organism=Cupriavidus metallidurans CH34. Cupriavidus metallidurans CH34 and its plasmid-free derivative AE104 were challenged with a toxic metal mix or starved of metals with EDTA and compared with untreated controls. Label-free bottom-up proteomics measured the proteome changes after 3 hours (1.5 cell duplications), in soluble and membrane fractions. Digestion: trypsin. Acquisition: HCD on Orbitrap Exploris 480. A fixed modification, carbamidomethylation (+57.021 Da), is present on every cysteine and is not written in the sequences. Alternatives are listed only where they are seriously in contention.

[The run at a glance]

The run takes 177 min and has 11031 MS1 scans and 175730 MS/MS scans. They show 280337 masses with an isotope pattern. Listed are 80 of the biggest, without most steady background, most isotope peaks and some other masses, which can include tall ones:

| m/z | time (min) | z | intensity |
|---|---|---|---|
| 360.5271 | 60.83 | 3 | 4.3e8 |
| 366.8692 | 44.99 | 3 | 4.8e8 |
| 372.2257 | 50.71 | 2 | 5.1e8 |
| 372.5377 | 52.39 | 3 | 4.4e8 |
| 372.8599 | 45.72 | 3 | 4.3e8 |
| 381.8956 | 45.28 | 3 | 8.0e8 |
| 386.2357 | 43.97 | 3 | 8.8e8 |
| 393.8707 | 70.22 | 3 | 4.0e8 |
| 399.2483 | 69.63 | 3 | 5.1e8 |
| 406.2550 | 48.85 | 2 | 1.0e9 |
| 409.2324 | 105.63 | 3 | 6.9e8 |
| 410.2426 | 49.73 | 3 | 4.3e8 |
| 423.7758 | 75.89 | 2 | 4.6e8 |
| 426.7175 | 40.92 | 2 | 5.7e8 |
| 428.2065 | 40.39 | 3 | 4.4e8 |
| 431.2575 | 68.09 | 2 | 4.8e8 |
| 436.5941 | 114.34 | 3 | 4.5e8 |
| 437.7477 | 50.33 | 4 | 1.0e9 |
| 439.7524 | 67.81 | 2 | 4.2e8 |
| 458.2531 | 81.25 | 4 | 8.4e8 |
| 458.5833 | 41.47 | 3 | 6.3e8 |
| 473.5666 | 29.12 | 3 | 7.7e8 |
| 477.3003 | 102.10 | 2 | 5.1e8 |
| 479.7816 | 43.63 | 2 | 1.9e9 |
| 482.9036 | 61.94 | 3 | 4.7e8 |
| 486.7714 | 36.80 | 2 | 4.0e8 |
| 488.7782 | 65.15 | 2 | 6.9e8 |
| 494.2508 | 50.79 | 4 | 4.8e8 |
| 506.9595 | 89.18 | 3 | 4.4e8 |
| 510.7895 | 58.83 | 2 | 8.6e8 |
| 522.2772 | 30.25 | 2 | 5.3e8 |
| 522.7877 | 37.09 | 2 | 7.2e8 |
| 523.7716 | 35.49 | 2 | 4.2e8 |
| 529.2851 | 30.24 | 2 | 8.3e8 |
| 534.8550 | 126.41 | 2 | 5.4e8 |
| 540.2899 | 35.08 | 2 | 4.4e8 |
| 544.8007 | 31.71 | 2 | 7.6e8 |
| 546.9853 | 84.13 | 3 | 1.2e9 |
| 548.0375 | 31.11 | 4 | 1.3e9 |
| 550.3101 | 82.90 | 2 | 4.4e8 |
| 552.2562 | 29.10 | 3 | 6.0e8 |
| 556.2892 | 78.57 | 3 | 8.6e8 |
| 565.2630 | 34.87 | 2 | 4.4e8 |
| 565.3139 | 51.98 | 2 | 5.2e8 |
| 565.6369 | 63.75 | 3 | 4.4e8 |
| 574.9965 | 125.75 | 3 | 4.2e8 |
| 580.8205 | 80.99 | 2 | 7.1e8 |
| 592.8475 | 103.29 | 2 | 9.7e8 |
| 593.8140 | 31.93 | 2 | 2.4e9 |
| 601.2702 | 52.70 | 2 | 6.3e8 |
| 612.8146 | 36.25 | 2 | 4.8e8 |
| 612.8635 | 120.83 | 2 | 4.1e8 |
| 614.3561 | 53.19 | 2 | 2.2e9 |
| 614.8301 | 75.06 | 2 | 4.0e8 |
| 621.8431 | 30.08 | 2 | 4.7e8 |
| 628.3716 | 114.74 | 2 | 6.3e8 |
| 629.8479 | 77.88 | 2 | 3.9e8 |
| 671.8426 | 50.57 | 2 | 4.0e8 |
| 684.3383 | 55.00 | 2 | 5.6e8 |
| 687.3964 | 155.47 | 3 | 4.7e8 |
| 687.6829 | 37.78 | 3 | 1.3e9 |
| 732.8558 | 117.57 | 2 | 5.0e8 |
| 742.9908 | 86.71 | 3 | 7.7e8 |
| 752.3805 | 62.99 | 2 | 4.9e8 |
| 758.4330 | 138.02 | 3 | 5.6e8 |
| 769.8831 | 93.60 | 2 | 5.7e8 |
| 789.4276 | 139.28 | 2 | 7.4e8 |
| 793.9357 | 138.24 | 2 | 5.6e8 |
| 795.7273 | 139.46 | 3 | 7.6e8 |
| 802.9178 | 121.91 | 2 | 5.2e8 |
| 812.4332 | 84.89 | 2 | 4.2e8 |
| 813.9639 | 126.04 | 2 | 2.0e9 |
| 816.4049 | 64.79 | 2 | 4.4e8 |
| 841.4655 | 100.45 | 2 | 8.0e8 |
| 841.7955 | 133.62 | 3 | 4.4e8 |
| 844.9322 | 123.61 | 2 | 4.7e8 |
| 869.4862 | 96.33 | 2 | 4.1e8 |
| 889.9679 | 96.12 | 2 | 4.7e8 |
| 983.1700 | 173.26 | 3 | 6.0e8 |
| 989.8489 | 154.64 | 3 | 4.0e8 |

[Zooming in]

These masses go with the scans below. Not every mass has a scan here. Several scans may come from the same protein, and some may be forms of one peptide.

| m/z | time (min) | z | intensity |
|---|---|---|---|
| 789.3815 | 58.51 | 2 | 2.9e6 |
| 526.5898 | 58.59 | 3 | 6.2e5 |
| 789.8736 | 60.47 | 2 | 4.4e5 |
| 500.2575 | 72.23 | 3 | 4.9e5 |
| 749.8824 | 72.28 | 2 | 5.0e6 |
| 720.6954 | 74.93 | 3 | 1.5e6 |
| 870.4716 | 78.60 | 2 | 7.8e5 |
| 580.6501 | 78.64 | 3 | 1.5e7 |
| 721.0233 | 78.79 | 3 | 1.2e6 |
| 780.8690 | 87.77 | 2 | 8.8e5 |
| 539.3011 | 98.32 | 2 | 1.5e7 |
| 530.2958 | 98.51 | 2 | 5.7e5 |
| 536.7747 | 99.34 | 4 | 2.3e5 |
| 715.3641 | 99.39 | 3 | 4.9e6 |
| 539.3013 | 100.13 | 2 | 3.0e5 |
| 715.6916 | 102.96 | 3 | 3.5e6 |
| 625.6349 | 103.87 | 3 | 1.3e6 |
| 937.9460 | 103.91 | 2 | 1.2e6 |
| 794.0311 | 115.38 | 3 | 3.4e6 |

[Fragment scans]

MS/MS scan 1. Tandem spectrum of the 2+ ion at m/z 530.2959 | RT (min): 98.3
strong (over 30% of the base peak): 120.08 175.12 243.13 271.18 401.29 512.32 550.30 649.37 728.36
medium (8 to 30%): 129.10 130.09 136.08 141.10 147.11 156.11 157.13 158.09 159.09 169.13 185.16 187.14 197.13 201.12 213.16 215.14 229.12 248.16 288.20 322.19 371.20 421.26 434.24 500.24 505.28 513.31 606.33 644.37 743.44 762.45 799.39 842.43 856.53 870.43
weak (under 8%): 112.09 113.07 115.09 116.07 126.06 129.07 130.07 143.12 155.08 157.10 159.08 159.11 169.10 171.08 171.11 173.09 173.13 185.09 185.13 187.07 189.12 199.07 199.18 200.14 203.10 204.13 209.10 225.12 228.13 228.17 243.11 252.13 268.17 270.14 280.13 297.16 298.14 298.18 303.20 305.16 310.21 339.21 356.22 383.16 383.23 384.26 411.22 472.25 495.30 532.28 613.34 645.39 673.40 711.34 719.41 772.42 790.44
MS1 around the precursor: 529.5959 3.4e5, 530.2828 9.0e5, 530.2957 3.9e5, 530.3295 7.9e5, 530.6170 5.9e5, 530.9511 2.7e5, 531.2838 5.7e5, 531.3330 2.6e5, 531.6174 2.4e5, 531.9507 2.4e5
Sequence: [Glu->pyro-Glu]-ESVLVEVFR - moderate, 70%; something else - very weak, 30%
Protein: Protein translocase subunit SecA (secA, Q1LIN6), if the peptide is right
Peak labels: y(1) (175.12) | y(4) (550.30) | imm. F (120.08) | y(5) (649.37) | y(1)-NH3 (158.09) | y(6) (762.45) | y(3) (421.26) | y(2) (322.19) | b(4) (411.22) | a(4) (383.23) | y(2)-NH3 (305.16) | imm. R-NH3 (112.09) | b(3) (298.14) | a(3) (270.14) | y(4)-H2O (532.28) | b(2) (199.07) | b(3)-H2O (280.13) | a(2) (171.08)

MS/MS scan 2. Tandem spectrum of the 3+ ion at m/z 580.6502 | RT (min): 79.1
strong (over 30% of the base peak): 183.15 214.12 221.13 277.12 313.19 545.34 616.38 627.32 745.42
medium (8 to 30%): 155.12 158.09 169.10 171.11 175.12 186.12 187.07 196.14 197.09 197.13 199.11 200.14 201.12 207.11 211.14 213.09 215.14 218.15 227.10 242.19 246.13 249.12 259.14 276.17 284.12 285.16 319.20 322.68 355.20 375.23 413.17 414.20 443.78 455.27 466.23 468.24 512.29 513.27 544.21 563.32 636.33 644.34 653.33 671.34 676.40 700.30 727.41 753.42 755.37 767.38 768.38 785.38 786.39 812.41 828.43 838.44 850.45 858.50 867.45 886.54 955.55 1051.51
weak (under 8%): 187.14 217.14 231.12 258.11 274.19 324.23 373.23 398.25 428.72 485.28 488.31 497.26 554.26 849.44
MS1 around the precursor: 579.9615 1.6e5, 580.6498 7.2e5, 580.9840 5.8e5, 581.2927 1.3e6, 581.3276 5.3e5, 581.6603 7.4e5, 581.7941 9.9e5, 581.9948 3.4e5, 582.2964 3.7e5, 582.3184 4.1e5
Sequence: LKMPEGEPIEAGIVTR - very strong, 99%
Protein: Protein translocase subunit SecA (secA, Q1LIN6)
Peak labels: y(7) (745.42) | y(6) (616.38) | y(5) (545.34) | y(12)-NH3^2+ (627.32) | y(1) (175.12) | y(3) (375.23) | b(7) (785.38) | internal-PEGE (413.17) | y(9) (955.55) | b(7)-H2O (767.38) | y(8) (858.50) | internal-PEG (284.12) | y(2)-NH3 (259.14) | y(7)-H2O (727.41) | b(2) (242.19) | internal-PIEAG (468.24) | y(2) (276.17) | y(1)-NH3 (158.09) | internal-EAG (258.11) | y(4) (488.31) | b(3) (373.23)
Likely co-fragmented peptide: LRGANDQTPIIMLTAK, charge 3, m/z 581.33; its peaks: y(2) (218.15) | y(3) (319.20) | b(5) (512.29) | y(5) (563.32) | y(6) (676.40) | y(8) (886.54)

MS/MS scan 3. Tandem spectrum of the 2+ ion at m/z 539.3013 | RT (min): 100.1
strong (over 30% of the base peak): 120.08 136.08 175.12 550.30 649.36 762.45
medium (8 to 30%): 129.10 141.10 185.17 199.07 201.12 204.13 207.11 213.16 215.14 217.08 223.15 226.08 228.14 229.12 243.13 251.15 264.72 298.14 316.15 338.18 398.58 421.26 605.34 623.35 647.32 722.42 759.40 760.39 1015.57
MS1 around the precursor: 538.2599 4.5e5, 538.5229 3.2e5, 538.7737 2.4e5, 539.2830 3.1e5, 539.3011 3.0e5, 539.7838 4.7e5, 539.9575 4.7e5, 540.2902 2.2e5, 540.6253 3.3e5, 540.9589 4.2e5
Sequence: ESVLVEVFR - very strong, 99%
Protein: Protein translocase subunit SecA (secA, Q1LIN6)
Peak labels: imm. F (120.08) | y(5) (649.36) | y(4) (550.30) | y(6) (762.45) | y(1) (175.12) | b(3)-H2O (298.14) | b(2)-H2O (199.07) | internal-VE-CO (201.12) | internal-VL-CO (185.17) | b(3) (316.15) | b(2) (217.08) | internal-VE (229.12) | internal-VL (213.16) | y(3) (421.26)

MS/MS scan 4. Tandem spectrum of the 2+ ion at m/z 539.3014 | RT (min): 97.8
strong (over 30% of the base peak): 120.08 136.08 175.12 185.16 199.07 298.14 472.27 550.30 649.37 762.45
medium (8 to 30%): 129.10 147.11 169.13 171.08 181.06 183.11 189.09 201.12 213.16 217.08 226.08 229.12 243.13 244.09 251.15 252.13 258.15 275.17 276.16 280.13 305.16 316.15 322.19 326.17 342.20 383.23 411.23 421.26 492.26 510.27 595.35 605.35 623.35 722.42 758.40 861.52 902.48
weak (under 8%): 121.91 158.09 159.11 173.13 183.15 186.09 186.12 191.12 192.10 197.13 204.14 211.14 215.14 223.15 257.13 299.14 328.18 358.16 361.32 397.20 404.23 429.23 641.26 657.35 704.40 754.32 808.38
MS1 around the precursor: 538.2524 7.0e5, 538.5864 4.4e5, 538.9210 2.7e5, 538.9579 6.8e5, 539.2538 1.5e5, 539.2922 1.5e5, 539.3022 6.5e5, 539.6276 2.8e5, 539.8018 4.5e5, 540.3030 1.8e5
The same precursor as scan 3, but 2 min earlier. The peaks in common include that scan's b(2), b(3), y(1), y(3), y(4), y(5) and y(6).
Sequence: ESVLVEVFR - very strong, 99%
Protein: Protein translocase subunit SecA (secA, Q1LIN6)
Peak labels: y(5) (649.37) | y(4) (550.30) | y(6) (762.45) | b(3)-H2O (298.14) | b(2)-H2O (199.07) | y(1) (175.12) | internal-VL-CO (185.16) | imm. F (120.08) | b(2) (217.08) | y(3) (421.26) | y(2)-NH3 (305.16) | internal-VE (229.12) | internal-VL (213.16) | y(7) (861.52) | a(2) (189.09) | b(3) (316.15) | b(4)-H2O (411.23) | internal-VE-CO (201.12) | internal-LVE (342.20) | y(2) (322.19) | b(4) (429.23) | y(1)-NH3 (158.09) | y(3)-NH3 (404.23) | internal-VEV (328.18)

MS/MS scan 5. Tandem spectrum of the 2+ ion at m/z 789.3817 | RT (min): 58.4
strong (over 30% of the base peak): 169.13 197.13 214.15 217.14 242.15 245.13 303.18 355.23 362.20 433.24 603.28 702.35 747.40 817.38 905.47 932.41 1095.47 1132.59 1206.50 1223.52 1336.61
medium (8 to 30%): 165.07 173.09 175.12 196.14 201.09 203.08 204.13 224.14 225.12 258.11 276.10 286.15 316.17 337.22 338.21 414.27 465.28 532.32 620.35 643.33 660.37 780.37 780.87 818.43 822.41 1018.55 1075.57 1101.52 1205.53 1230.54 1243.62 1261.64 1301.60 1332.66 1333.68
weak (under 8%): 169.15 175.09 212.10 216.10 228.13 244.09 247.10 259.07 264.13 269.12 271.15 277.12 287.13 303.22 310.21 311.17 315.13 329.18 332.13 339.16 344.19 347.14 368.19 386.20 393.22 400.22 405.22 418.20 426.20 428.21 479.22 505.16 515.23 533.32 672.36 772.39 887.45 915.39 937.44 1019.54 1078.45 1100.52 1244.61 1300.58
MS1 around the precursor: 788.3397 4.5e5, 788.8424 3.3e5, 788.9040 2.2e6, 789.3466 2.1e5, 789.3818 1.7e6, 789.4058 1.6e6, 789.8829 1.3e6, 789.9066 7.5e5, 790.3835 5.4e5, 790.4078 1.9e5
Sequence: QLLQYDDVANDQR - very strong, 99%
Protein: Protein translocase subunit SecA (secA, Q1LIN6)
Peak labels: y(2) (303.18) | y(9) (1095.47) | a(2) (214.15) | b(2) (242.15) | y(11) (1336.61) | y(8) (932.41) | y(6) (702.35) | y(7) (817.38) | y(10) (1223.52) | y(5) (603.28) | b(3) (355.23) | y(10)-NH3 (1206.50) | b(2)-H2O (224.14) | b(3)-NH3 (338.21) | y(1) (175.12) | prec-NH3^2+ (780.87) | prec-H2O^2+ (780.37) | b(4)-H2O (465.28) | b(3)-H2O (337.22) | b(2)-NH3 (225.12) | y(2)-NH3 (286.15) | internal-DQ-CO (216.10) | internal-DQ (244.09) | y(9)-NH3 (1078.45) | y(3) (418.20)
Likely co-fragmented peptide: LMAEGGLSASQVAGTGK, charge 2, m/z 788.90; its peaks: y(2) (204.13) | b(2) (245.13) | b(3) (316.17) | y(4) (362.20) | y(5) (433.24) | y(7) (660.37) | y(8) (747.40) | y(10) (905.47) | y(11) (1018.55) | y(12) (1075.57) | y(13) (1132.59) | y(14) (1261.64)

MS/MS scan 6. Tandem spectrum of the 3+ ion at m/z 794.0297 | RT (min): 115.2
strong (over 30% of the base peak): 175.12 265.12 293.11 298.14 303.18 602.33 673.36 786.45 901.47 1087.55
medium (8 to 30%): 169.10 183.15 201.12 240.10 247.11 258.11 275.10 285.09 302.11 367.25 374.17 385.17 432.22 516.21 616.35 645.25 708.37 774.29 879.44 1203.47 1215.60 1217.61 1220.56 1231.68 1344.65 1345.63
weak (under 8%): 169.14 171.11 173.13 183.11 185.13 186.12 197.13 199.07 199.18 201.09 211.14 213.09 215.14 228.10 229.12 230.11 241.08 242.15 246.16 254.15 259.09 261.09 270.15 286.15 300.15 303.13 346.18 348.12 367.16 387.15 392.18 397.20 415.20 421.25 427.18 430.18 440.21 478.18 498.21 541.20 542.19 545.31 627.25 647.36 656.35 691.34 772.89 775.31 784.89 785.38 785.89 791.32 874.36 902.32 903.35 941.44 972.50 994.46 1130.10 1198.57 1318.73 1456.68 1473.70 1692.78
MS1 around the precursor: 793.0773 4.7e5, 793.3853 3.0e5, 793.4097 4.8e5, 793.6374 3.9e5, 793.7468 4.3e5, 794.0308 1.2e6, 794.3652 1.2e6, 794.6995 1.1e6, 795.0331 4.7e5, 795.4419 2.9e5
Sequence: EYVPAESMEEQWDIAGLEQR - very strong, 99%
Protein: Protein translocase subunit SecA (secA, Q1LIN6)
Peak labels: y(6) (673.36) | y(5) (602.33) | a(2) (265.12) | b(2) (293.11) | y(8) (901.47) | y(7) (786.45) | y(1) (175.12) | internal-PAE (298.14) | y(2) (303.18) | y(9) (1087.55) | internal-PAESME (645.25) | internal-DI-CO (201.12) | internal-PA (169.10) | y(3) (432.22) | internal-PAES (385.17) | b(2)-H2O (275.10) | y(10) (1215.60) | internal-PAESM (516.21) | internal-WD (302.11) | b(3)-H2O (374.17) | y(11) (1344.65) | internal-EQ-H2O (240.10) | internal-EQ (258.11) | y(10)-NH3 (1198.57) | internal-VP (197.13) | y(2)-NH3 (286.15) | y(4) (545.31) | internal-GL (171.11) | internal-DIA (300.15) | internal-EE-H2O (241.08) | b(3) (392.18) | internal-ESM (348.12) | y(12) (1473.70) | internal-IA (185.13) | internal-EE (259.09) | internal-IAG (242.15) | internal-VP-CO (169.14) | internal-EQ-CO (230.11) | internal-EEQ (387.15) | y(12)-NH3 (1456.68) | y(3)-NH3 (415.20) | internal-ME (261.09) | internal-DI (229.12) | internal-AE (201.09)

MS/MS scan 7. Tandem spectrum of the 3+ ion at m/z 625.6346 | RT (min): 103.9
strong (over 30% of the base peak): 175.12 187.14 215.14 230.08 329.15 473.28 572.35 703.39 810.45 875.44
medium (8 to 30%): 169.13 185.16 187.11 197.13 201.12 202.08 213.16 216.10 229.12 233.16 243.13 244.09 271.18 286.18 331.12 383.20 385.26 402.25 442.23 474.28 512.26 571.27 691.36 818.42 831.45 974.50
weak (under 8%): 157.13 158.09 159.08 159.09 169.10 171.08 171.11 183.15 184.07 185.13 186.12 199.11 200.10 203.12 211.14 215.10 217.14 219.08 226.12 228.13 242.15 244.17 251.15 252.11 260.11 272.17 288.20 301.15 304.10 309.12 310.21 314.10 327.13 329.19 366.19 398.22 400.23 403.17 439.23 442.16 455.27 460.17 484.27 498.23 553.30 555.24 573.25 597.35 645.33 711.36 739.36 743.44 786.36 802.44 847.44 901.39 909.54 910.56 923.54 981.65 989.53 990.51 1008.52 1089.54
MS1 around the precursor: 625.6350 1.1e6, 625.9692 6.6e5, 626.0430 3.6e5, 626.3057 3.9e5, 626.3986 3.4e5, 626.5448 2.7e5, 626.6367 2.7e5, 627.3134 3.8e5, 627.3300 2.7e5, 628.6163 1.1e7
Sequence: NDVLESQDVGDMVANLR - very strong, 99%
Protein: Protein translocase subunit SecA (secA, Q1LIN6)
Peak labels: y(8) (875.44) | y(4) (473.28) | b(3) (329.15) | y(5) (572.35) | b(2) (230.08) | y(1) (175.12) | y(6) (703.39) | internal-LE-CO (215.14) | y(7) (818.42) | internal-SQD (331.12) | b(4) (442.23) | b(5) (571.27) | y(3) (402.25) | y(9) (974.50) | internal-LE (243.13) | internal-SQ (216.10) | internal-DV-CO (187.11) | internal-VL-CO (185.16) | a(2) (202.08) | internal-VL (213.16) | y(2)-NH3 (271.18) | internal-QD (244.09) | internal-ESQD (460.17) | y(10) (1089.54) | b(8) (901.39) | y(2) (288.20) | y(1)-NH3 (158.09) | a(3) (301.15) | internal-VGDM (403.17) | internal-DV (215.10) | internal-GDM (304.10) | internal-VA (171.11) | internal-NL (228.13) | y(4)-H2O (455.27) | b(7) (786.36)

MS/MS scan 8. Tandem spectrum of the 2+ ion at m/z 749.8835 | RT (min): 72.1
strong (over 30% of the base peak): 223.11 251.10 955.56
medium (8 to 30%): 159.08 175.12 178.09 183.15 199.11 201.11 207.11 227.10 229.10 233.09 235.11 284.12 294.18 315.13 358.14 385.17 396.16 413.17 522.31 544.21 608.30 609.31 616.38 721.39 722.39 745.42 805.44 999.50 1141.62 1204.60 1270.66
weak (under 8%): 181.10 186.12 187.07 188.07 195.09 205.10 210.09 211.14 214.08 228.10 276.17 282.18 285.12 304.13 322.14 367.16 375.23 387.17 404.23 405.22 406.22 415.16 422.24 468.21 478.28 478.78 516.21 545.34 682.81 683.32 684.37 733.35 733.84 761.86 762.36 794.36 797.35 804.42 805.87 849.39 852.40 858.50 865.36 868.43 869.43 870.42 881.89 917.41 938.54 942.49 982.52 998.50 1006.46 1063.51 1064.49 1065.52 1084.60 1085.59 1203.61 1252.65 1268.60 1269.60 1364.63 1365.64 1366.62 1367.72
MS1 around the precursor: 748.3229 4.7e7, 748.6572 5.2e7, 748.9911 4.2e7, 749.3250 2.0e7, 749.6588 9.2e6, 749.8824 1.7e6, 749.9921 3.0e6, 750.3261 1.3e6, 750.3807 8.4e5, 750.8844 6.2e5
Compared with scan 2, the neutral mass is about 241.18 Da lighter. Recurring here: scan 2's y(1), y(2), y(3), y(5), y(6), y(7), y(8) and y(9). Shifted by that mass: scan 2's b(7) to 544.21 (b(5) here).
Sequence: MPEGEPIEAGIVTR - very strong, 99%
Protein: Protein translocase subunit SecA (secA, Q1LIN6)
Peak labels: y(9) (955.56) | internal-PEGE (413.17) | y(11) (1141.62) | y(12) (1270.66) | y(7) (745.42) | y(6) (616.38) | b(3) (358.14) | internal-PEG (284.12) | y(1) (175.12) | b(5) (544.21) | b(2) (229.10) | a(2) (201.11) | y(13) (1367.72) | y(13)^2+ (684.37) | b(4) (415.16) | a(5) (516.21) | y(5) (545.34) | y(2) (276.17) | y(10) (1084.60) | y(12)-H2O (1252.65) | y(9)^2+ 13C (478.78) | y(9)^2+ (478.28) | y(8) (858.50) | y(3) (375.23) | a(4) (387.17) | y(9)-NH3 (938.54)
Likely co-fragmented peptide: YSYASSGTCGFGHM[Oxidation]LGEQFK, charge 3, m/z 748.32; its peaks: b(2) (251.10) | y(2) (294.18) | y(3) (422.24) | y(5) (608.30) | y(6) (721.39) | y(7) (868.43)

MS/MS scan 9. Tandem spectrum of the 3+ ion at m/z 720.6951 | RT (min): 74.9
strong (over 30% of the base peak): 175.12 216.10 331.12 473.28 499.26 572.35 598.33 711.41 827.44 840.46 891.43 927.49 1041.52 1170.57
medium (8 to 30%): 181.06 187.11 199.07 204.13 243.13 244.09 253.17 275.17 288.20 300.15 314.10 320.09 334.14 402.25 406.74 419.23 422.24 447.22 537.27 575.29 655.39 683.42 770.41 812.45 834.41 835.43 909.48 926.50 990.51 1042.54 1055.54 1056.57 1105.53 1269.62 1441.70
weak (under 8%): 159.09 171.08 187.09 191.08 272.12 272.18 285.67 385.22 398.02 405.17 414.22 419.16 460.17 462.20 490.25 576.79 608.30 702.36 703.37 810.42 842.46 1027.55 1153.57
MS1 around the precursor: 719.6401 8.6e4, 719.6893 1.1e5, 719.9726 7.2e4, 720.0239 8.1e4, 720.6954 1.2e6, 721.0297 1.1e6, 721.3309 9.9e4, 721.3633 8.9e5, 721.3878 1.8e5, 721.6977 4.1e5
Relative to scan 7, the neutral mass is about 285.18 Da heavier. Shared peaks include that scan's y(1), y(2), y(3), y(4) and y(5).
Sequence: LRNDVLESQDVGDM[Oxidation]VANLR - very strong, 99%
Protein: Protein translocase subunit SecA (secA, Q1LIN6)
Peak labels: y(8)-CH4SO (827.44) | b(7) (840.46) | b(10) (1170.57) | y(8) (891.43) | y(4) (473.28) | b(6) (711.41) | b(5) (598.33) | b(4) (499.26) | y(5) (572.35) | internal-SQD (331.12) | y(1) (175.12) | b(8) (927.49) | internal-SQ (216.10) | y(6)-CH4SO (655.39) | y(9)-CH4SO (926.50) | y(9) (990.51) | y(10) (1105.53) | y(3) (402.25) | b(8)-H2O (909.48) | y(7)-CH4SO (770.41) | internal-QD (244.09) | y(2) (288.20) | internal-GDM[Oxidation] (320.09) | y(7) (834.41) | b(2)-NH3 (253.17) | b(9) (1055.54) | a(6) (683.42) | b(13) (1441.70) | internal-LE (243.13) | a(9) (1027.55) | internal-DVG (272.12) | y(11)-H2O^2+ (608.30) | y(3)-NH3 (385.22) | b(10)-H2O^2+ (576.79) | y(6)-NH3 (702.36) | internal-ESQD (460.17) | internal-VGDM[Oxidation] (419.16)

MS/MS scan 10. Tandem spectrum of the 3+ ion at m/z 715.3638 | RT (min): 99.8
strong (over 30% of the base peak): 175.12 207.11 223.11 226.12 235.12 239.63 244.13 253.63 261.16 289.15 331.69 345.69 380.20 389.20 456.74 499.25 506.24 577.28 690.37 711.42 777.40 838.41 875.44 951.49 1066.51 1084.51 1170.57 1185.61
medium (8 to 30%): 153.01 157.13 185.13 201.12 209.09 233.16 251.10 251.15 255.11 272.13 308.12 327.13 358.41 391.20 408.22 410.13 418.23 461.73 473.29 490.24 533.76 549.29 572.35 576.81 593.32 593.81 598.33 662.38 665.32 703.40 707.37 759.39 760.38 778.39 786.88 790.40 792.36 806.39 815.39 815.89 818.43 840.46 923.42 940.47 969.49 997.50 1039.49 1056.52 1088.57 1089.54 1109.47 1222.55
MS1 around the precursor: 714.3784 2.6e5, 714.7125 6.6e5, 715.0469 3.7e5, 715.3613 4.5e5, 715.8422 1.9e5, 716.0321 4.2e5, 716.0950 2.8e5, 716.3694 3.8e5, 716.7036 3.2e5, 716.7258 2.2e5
Against scan 9, the neutral mass is about 15.99 Da lighter. Shared peaks include scan 9's b(5), b(6), b(7), b(10), y(1), y(4) and y(5). Moved by the same mass: that scan's y(7) to 818.43, y(8) to 875.44, y(10) to 1089.54.
Sequence: LRNDVLESQDVGDMVANLR - very strong, 99%
Protein: Protein translocase subunit SecA (secA, Q1LIN6)
Peak labels: b(10)-NH3^2+ (577.28) | y(8) (875.44) | b(10) (1170.57) | y(1) (175.12) | b(6) (711.42) | b(7) (840.46) | y(4) (473.29) | b(5) (598.33) | y(7) (818.43) | y(10) (1089.54) | y(6) (703.40) | y(5) (572.35) | b(14)^2+ (786.88)

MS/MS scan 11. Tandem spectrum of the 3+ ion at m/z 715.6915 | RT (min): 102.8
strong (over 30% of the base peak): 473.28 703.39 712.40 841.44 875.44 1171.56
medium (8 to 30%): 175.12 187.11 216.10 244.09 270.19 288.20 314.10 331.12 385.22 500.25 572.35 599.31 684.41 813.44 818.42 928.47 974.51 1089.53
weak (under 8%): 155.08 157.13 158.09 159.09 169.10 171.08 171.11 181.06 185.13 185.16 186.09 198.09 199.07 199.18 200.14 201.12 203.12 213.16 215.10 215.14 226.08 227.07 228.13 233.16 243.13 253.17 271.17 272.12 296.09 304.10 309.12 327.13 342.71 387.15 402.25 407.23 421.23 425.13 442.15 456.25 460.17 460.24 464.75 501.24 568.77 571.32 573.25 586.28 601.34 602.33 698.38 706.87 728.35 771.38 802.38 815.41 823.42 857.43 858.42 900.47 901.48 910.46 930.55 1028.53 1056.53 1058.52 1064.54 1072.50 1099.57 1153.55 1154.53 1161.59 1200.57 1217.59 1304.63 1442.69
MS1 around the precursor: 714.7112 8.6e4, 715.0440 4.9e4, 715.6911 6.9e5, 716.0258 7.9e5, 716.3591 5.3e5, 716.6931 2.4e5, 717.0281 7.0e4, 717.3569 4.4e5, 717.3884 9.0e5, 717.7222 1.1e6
Relative to scan 10, the neutral mass is about 0.98 Da heavier. Shared peaks include that scan's y(1), y(4), y(5), y(6), y(7), y(8) and y(10). Moved by the same mass: that scan's b(5) to 599.31, b(6) to 712.40, b(7) to 841.44, b(10) to 1171.56.
Sequence: LRN[Deamidated]DVLESQDVGDMVANLR - very strong, 98%
Protein: Protein translocase subunit SecA (secA, Q1LIN6)
Peak labels: y(8) (875.44) | b(7) (841.44) | b(6) (712.40) | b(10) (1171.56) | y(6) (703.39) | y(4) (473.28) | b(5) (599.31) | y(5) (572.35) | y(10) (1089.53) | y(9) (974.51) | y(1) (175.12) | y(7) (818.42) | internal-SQD (331.12) | b(4) (500.25) | internal-SQ (216.10) | b(3) (385.22) | b(8) (928.47) | y(2) (288.20) | internal-QD (244.09) | internal-DV-CO (187.11) | a(7) (813.44) | a(6) (684.41) | b(2) (270.19) | y(3) (402.25) | b(8)-H2O (910.46) | b(2)-NH3 (253.17) | b(10)^2+ (586.28) | b(9) (1056.53) | b(13) (1442.69) | a(9) (1028.53) | internal-DV (215.10) | internal-DVG (272.12) | y(8)-NH3 (858.42) | internal-SQ-H2O (198.09) | internal-LE (243.13) | y(2)-NH3 (271.17) | b(10)-NH3 (1154.53) | y(4)-NH3 (456.25) | y(10)-NH3 (1072.50) | internal-VL-CO (185.16) | y(12) (1304.63) | b(7)^2+ (421.23) | internal-VL (213.16) | internal-LE-CO (215.14) | y(11)-NH3 (1200.57) | y(1)-NH3 (158.09) | a(8) 13C (901.48) | a(8) (900.47) | internal-NL-CO (200.14) | y(8)-H2O (857.43) | y(11) (1217.59) | internal-ESQD (460.17) | internal-GDM (304.10) | internal-NL (228.13) | b(10)-H2O (1153.55) | y(15)^2+ (823.42) | internal-AN (186.09) | a(5) (571.32) | internal-VA (171.11)

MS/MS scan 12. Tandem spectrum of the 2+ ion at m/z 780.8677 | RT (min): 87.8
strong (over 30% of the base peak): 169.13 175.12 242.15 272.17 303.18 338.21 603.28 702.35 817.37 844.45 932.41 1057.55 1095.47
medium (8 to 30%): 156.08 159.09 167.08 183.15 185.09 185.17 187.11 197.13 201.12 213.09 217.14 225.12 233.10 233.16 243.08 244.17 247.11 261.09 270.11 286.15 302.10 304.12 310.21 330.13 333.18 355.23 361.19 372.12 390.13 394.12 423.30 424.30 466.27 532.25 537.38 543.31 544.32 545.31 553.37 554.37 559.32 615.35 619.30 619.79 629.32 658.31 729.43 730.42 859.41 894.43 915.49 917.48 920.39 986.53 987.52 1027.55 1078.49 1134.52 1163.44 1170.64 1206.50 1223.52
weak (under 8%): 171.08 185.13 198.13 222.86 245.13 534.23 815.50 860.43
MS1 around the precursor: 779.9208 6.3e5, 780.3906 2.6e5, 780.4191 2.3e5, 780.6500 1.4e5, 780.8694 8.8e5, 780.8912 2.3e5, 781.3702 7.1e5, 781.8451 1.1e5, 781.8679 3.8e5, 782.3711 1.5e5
Relative to scan 5, this peptide measures about 17.03 Da lighter. Recurring here: scan 5's y(1), y(2), y(5), y(6), y(7), y(8), y(9) and y(10). Moved by the same mass: scan 5's b(2) to 225.12, b(3) to 338.21.
Sequence: [Gln->pyro-Glu]-QLLQYDDVANDQR - very strong, 99%
Protein: Protein translocase subunit SecA (secA, Q1LIN6)
Peak labels: y(2) (303.18) | y(9) (1095.47) | y(8) (932.41) | y(5) (603.28) | y(1) (175.12) | y(6) (702.35) | b(3) (338.21) | y(7) (817.37) | a(3) (310.21) | a(2) (197.13) | internal-LLQ (355.23) | y(4) (532.25) | b(2) (225.12) | y(2)-NH3 (286.15) | y(10) (1223.52) | internal-YDD (394.12) | b(4) (466.27) | y(10)-NH3 (1206.50) | b(5) (629.32) | internal-DDV (330.13)

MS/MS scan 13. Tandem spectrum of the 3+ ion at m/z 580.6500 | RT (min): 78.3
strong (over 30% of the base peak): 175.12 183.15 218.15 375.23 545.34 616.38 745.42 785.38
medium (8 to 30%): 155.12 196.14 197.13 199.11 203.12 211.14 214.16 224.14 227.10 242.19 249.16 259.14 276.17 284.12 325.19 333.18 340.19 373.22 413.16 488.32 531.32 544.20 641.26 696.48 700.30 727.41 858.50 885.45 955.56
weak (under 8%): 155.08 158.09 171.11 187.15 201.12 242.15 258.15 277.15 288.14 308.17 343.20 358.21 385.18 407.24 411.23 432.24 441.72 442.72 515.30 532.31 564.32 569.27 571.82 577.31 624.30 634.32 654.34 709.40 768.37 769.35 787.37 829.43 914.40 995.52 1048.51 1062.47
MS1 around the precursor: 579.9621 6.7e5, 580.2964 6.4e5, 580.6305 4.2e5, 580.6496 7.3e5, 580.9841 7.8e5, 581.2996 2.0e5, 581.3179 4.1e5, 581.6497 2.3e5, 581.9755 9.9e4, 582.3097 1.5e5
Same precursor as scan 2. Shared peaks include that scan's y(2), y(3), y(4), y(5), y(6), y(7), y(8) and y(9).
Sequence: LKMPEGEPIEAGIVTR - very strong, 99%
Protein: Protein translocase subunit SecA (secA, Q1LIN6)
Peak labels: y(7) (745.42) | y(6) (616.38) | y(5) (545.34) | y(3) (375.23) | internal-PI-CO (183.15) | b(7) (785.38) | y(1) (175.12) | internal-PEGE (413.16) | internal-PE (227.10) | b(2) (242.19) | y(9) (955.56) | y(2) (276.17) | internal-PI (211.14) | y(7)-H2O (727.41) | y(7)^2+ (373.22) | internal-PEG (284.12) | y(4) (488.32) | internal-EPI (340.19) | y(8) (858.50) | internal-PE-CO (199.11) | y(2)-NH3 (259.14) | b(7)-NH3 (768.37) | internal-VT (201.12) | internal-AGI (242.15) | internal-GI (171.11) | internal-PIEA (411.23) | b(9) (995.52) | y(3)-NH3 (358.21) | b(8)^2+ (441.72) | y(1)-NH3 (158.09)

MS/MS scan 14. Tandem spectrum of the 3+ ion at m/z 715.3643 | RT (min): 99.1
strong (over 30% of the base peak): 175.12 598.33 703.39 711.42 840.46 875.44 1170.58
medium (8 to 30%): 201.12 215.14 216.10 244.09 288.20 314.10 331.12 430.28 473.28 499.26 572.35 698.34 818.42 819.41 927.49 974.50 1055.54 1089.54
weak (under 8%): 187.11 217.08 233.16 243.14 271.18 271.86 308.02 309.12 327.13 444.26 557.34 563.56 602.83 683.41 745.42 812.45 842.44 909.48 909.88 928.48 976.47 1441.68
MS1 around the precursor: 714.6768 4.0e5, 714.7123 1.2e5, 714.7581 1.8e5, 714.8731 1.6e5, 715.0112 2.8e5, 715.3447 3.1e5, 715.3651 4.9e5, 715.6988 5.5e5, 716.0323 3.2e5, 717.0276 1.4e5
Same precursor as scan 10. Shared peaks include that scan's b(10), y(1), y(4), y(5), y(6), y(7), y(8) and y(10).
Sequence: LRNDVLESQDVGDMVANLR - very strong, 99%
Protein: Protein translocase subunit SecA (secA, Q1LIN6)
Peak labels: y(8) (875.44) | b(7) (840.46) | y(6) (703.39) | b(6) (711.42) | b(10) (1170.58) | y(1) (175.12) | b(5) (598.33) | y(4) (473.28) | b(4) (499.26) | y(9) (974.50) | y(5) (572.35) | y(7) (818.42) | internal-SQD (331.12) | y(10) (1089.54) | internal-SQ (216.10) | b(8) (927.49) | internal-LE-CO (215.14) | internal-QD (244.09) | b(9) (1055.54) | y(2) (288.20) | y(2)-NH3 (271.18) | b(13) (1441.68) | b(8)-H2O (909.48) | internal-LE (243.14) | b(18)-H2O^2+ (976.47) | internal-ES (217.08)

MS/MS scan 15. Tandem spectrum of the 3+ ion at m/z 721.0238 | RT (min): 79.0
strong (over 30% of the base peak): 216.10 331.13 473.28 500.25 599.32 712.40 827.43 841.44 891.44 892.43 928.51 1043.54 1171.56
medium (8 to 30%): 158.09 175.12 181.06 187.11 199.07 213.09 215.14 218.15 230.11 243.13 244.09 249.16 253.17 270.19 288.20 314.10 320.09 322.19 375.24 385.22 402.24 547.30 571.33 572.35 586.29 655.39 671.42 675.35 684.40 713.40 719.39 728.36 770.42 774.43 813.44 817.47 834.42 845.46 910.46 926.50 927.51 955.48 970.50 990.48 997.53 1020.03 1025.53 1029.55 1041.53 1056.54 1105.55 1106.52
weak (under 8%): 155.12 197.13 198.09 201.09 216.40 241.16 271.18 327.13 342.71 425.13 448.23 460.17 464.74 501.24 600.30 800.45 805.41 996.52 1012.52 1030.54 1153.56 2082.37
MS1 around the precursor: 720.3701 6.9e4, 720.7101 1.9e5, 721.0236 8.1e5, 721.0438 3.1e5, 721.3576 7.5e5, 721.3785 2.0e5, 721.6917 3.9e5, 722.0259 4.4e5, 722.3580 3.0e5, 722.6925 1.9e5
Compared with scan 9, this peptide measures about 0.99 Da heavier. Shared peaks include scan 9's y(1), y(2), y(3), y(4), y(5), y(7) and y(8). Moved by the same mass: that scan's b(4) to 500.25, b(5) to 599.32, b(6) to 712.40, b(7) to 841.44, b(9) to 1056.54.
Sequence: LRN[Deamidated]DVLESQDVGDM[Oxidation]VANLR - strong, 95%
Protein: Protein translocase subunit SecA (secA, Q1LIN6)
Peak labels: y(8)-CH4SO (827.43) | b(7) (841.44) | y(8) (891.44) | b(10) (1171.56) | b(6) (712.40) | b(5) (599.32) | y(4) (473.28) | internal-SQD (331.13) | internal-SQ (216.10) | b(4) (500.25) | y(1) (175.12) | y(5) (572.35) | y(2) (288.20) | y(10)-CH4SO (1041.53) | b(3) (385.22) | internal-QD (244.09) | internal-LE-CO (215.14) | y(6)-CH4SO (655.39) | y(3) (402.24) | b(2) (270.19) | a(7) (813.44) | internal-LE (243.13) | y(6) (719.39) | b(9) (1056.54) | y(7) (834.42) | y(7)-CH4SO (770.42) | internal-GDM[Oxidation] (320.09) | b(8)-H2O (910.46) | b(2)-NH3 (253.17) | a(5) (571.33) | y(1)-NH3 (158.09) | y(2)-NH3 (271.18) | internal-SQ-H2O (198.09) | b(8)^2+ (464.74) | internal-ESQD (460.17)

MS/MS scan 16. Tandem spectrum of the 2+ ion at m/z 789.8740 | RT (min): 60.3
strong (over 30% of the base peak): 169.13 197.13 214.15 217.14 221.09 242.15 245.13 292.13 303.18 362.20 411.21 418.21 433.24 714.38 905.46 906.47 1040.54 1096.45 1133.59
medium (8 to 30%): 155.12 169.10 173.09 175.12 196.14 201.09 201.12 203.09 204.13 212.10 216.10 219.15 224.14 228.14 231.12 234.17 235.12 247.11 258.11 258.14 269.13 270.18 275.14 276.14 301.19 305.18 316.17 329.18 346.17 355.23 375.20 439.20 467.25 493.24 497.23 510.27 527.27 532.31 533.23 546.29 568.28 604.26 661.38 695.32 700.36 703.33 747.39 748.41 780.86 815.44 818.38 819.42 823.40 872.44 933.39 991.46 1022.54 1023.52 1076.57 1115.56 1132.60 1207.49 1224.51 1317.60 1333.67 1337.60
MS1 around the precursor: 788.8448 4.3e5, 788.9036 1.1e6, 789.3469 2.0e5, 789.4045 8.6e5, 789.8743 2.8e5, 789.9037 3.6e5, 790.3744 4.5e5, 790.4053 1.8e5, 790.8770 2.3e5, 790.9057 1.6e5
Compared with scan 5, this peptide measures about 0.98 Da heavier. Shared peaks include scan 5's b(2), b(3), y(1), y(2) and y(3). Shifted by that mass: scan 5's y(5) to 604.26, y(6) to 703.33, y(7) to 818.38, y(8) to 933.39, y(9) to 1096.45.
Sequence: QLLQYDDVAN[Deamidated]DQR - very strong, 99%
Protein: Protein translocase subunit SecA (secA, Q1LIN6)
Peak labels: y(2) (303.18) | b(2) (242.15) | y(9) (1096.45) | a(2) (214.15) | y(3) (418.21) | y(11) (1337.60) | y(7) (818.38) | y(8) (933.39) | y(1) (175.12) | y(6) (703.33) | b(3) (355.23) | y(4) (533.23) | y(10)-NH3 (1207.49) | y(5) (604.26) | prec-H2O^2+ (780.86) | b(2)-H2O (224.14) | y(10) (1224.51)

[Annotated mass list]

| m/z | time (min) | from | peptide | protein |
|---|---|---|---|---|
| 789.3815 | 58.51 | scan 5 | QLLQYDDVANDQR | secA |
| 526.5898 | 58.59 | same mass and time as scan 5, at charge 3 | QLLQYDDVANDQR | secA |
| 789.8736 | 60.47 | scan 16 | QLLQYDDVAN[Deamidated]DQR | secA |
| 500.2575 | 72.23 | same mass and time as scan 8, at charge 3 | MPEGEPIEAGIVTR | secA |
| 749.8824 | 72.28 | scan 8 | MPEGEPIEAGIVTR | secA |
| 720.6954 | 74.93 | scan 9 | LRNDVLESQDVGDM[Oxidation]VANLR | secA |
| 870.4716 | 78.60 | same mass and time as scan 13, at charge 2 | LKMPEGEPIEAGIVTR | secA |
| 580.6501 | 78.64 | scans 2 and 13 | LKMPEGEPIEAGIVTR | secA |
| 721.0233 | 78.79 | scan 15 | LRN[Deamidated]DVLESQDVGDM[Oxidation]VANLR | secA |
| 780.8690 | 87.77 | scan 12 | [Gln->pyro-Glu]-QLLQYDDVANDQR | secA |
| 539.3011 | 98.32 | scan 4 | ESVLVEVFR | secA |
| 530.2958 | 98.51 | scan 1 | [Glu->pyro-Glu]-ESVLVEVFR (uncertain) | secA, if the peptide is right |
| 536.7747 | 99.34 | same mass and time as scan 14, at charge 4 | LRNDVLESQDVGDMVANLR | secA |
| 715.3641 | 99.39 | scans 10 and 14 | LRNDVLESQDVGDMVANLR | secA |
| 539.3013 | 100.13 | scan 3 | ESVLVEVFR | secA |
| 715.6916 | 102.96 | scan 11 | LRN[Deamidated]DVLESQDVGDMVANLR | secA |
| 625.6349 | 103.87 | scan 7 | NDVLESQDVGDMVANLR | secA |
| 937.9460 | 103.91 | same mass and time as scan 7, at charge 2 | NDVLESQDVGDMVANLR | secA |
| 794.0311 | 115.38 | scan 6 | EYVPAESMEEQWDIAGLEQR | secA |

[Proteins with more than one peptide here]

- Scans 2, 3, 4, 5, 6, 7, 8, 9, 10, 11, 12, 13, 14, 15 and 16: 7 peptides of Protein translocase subunit SecA (secA, Q1LIN6). These scans cover residues 620-635, 654-666 and 672-719 of its 930 residues. Scan 1 may belong here too.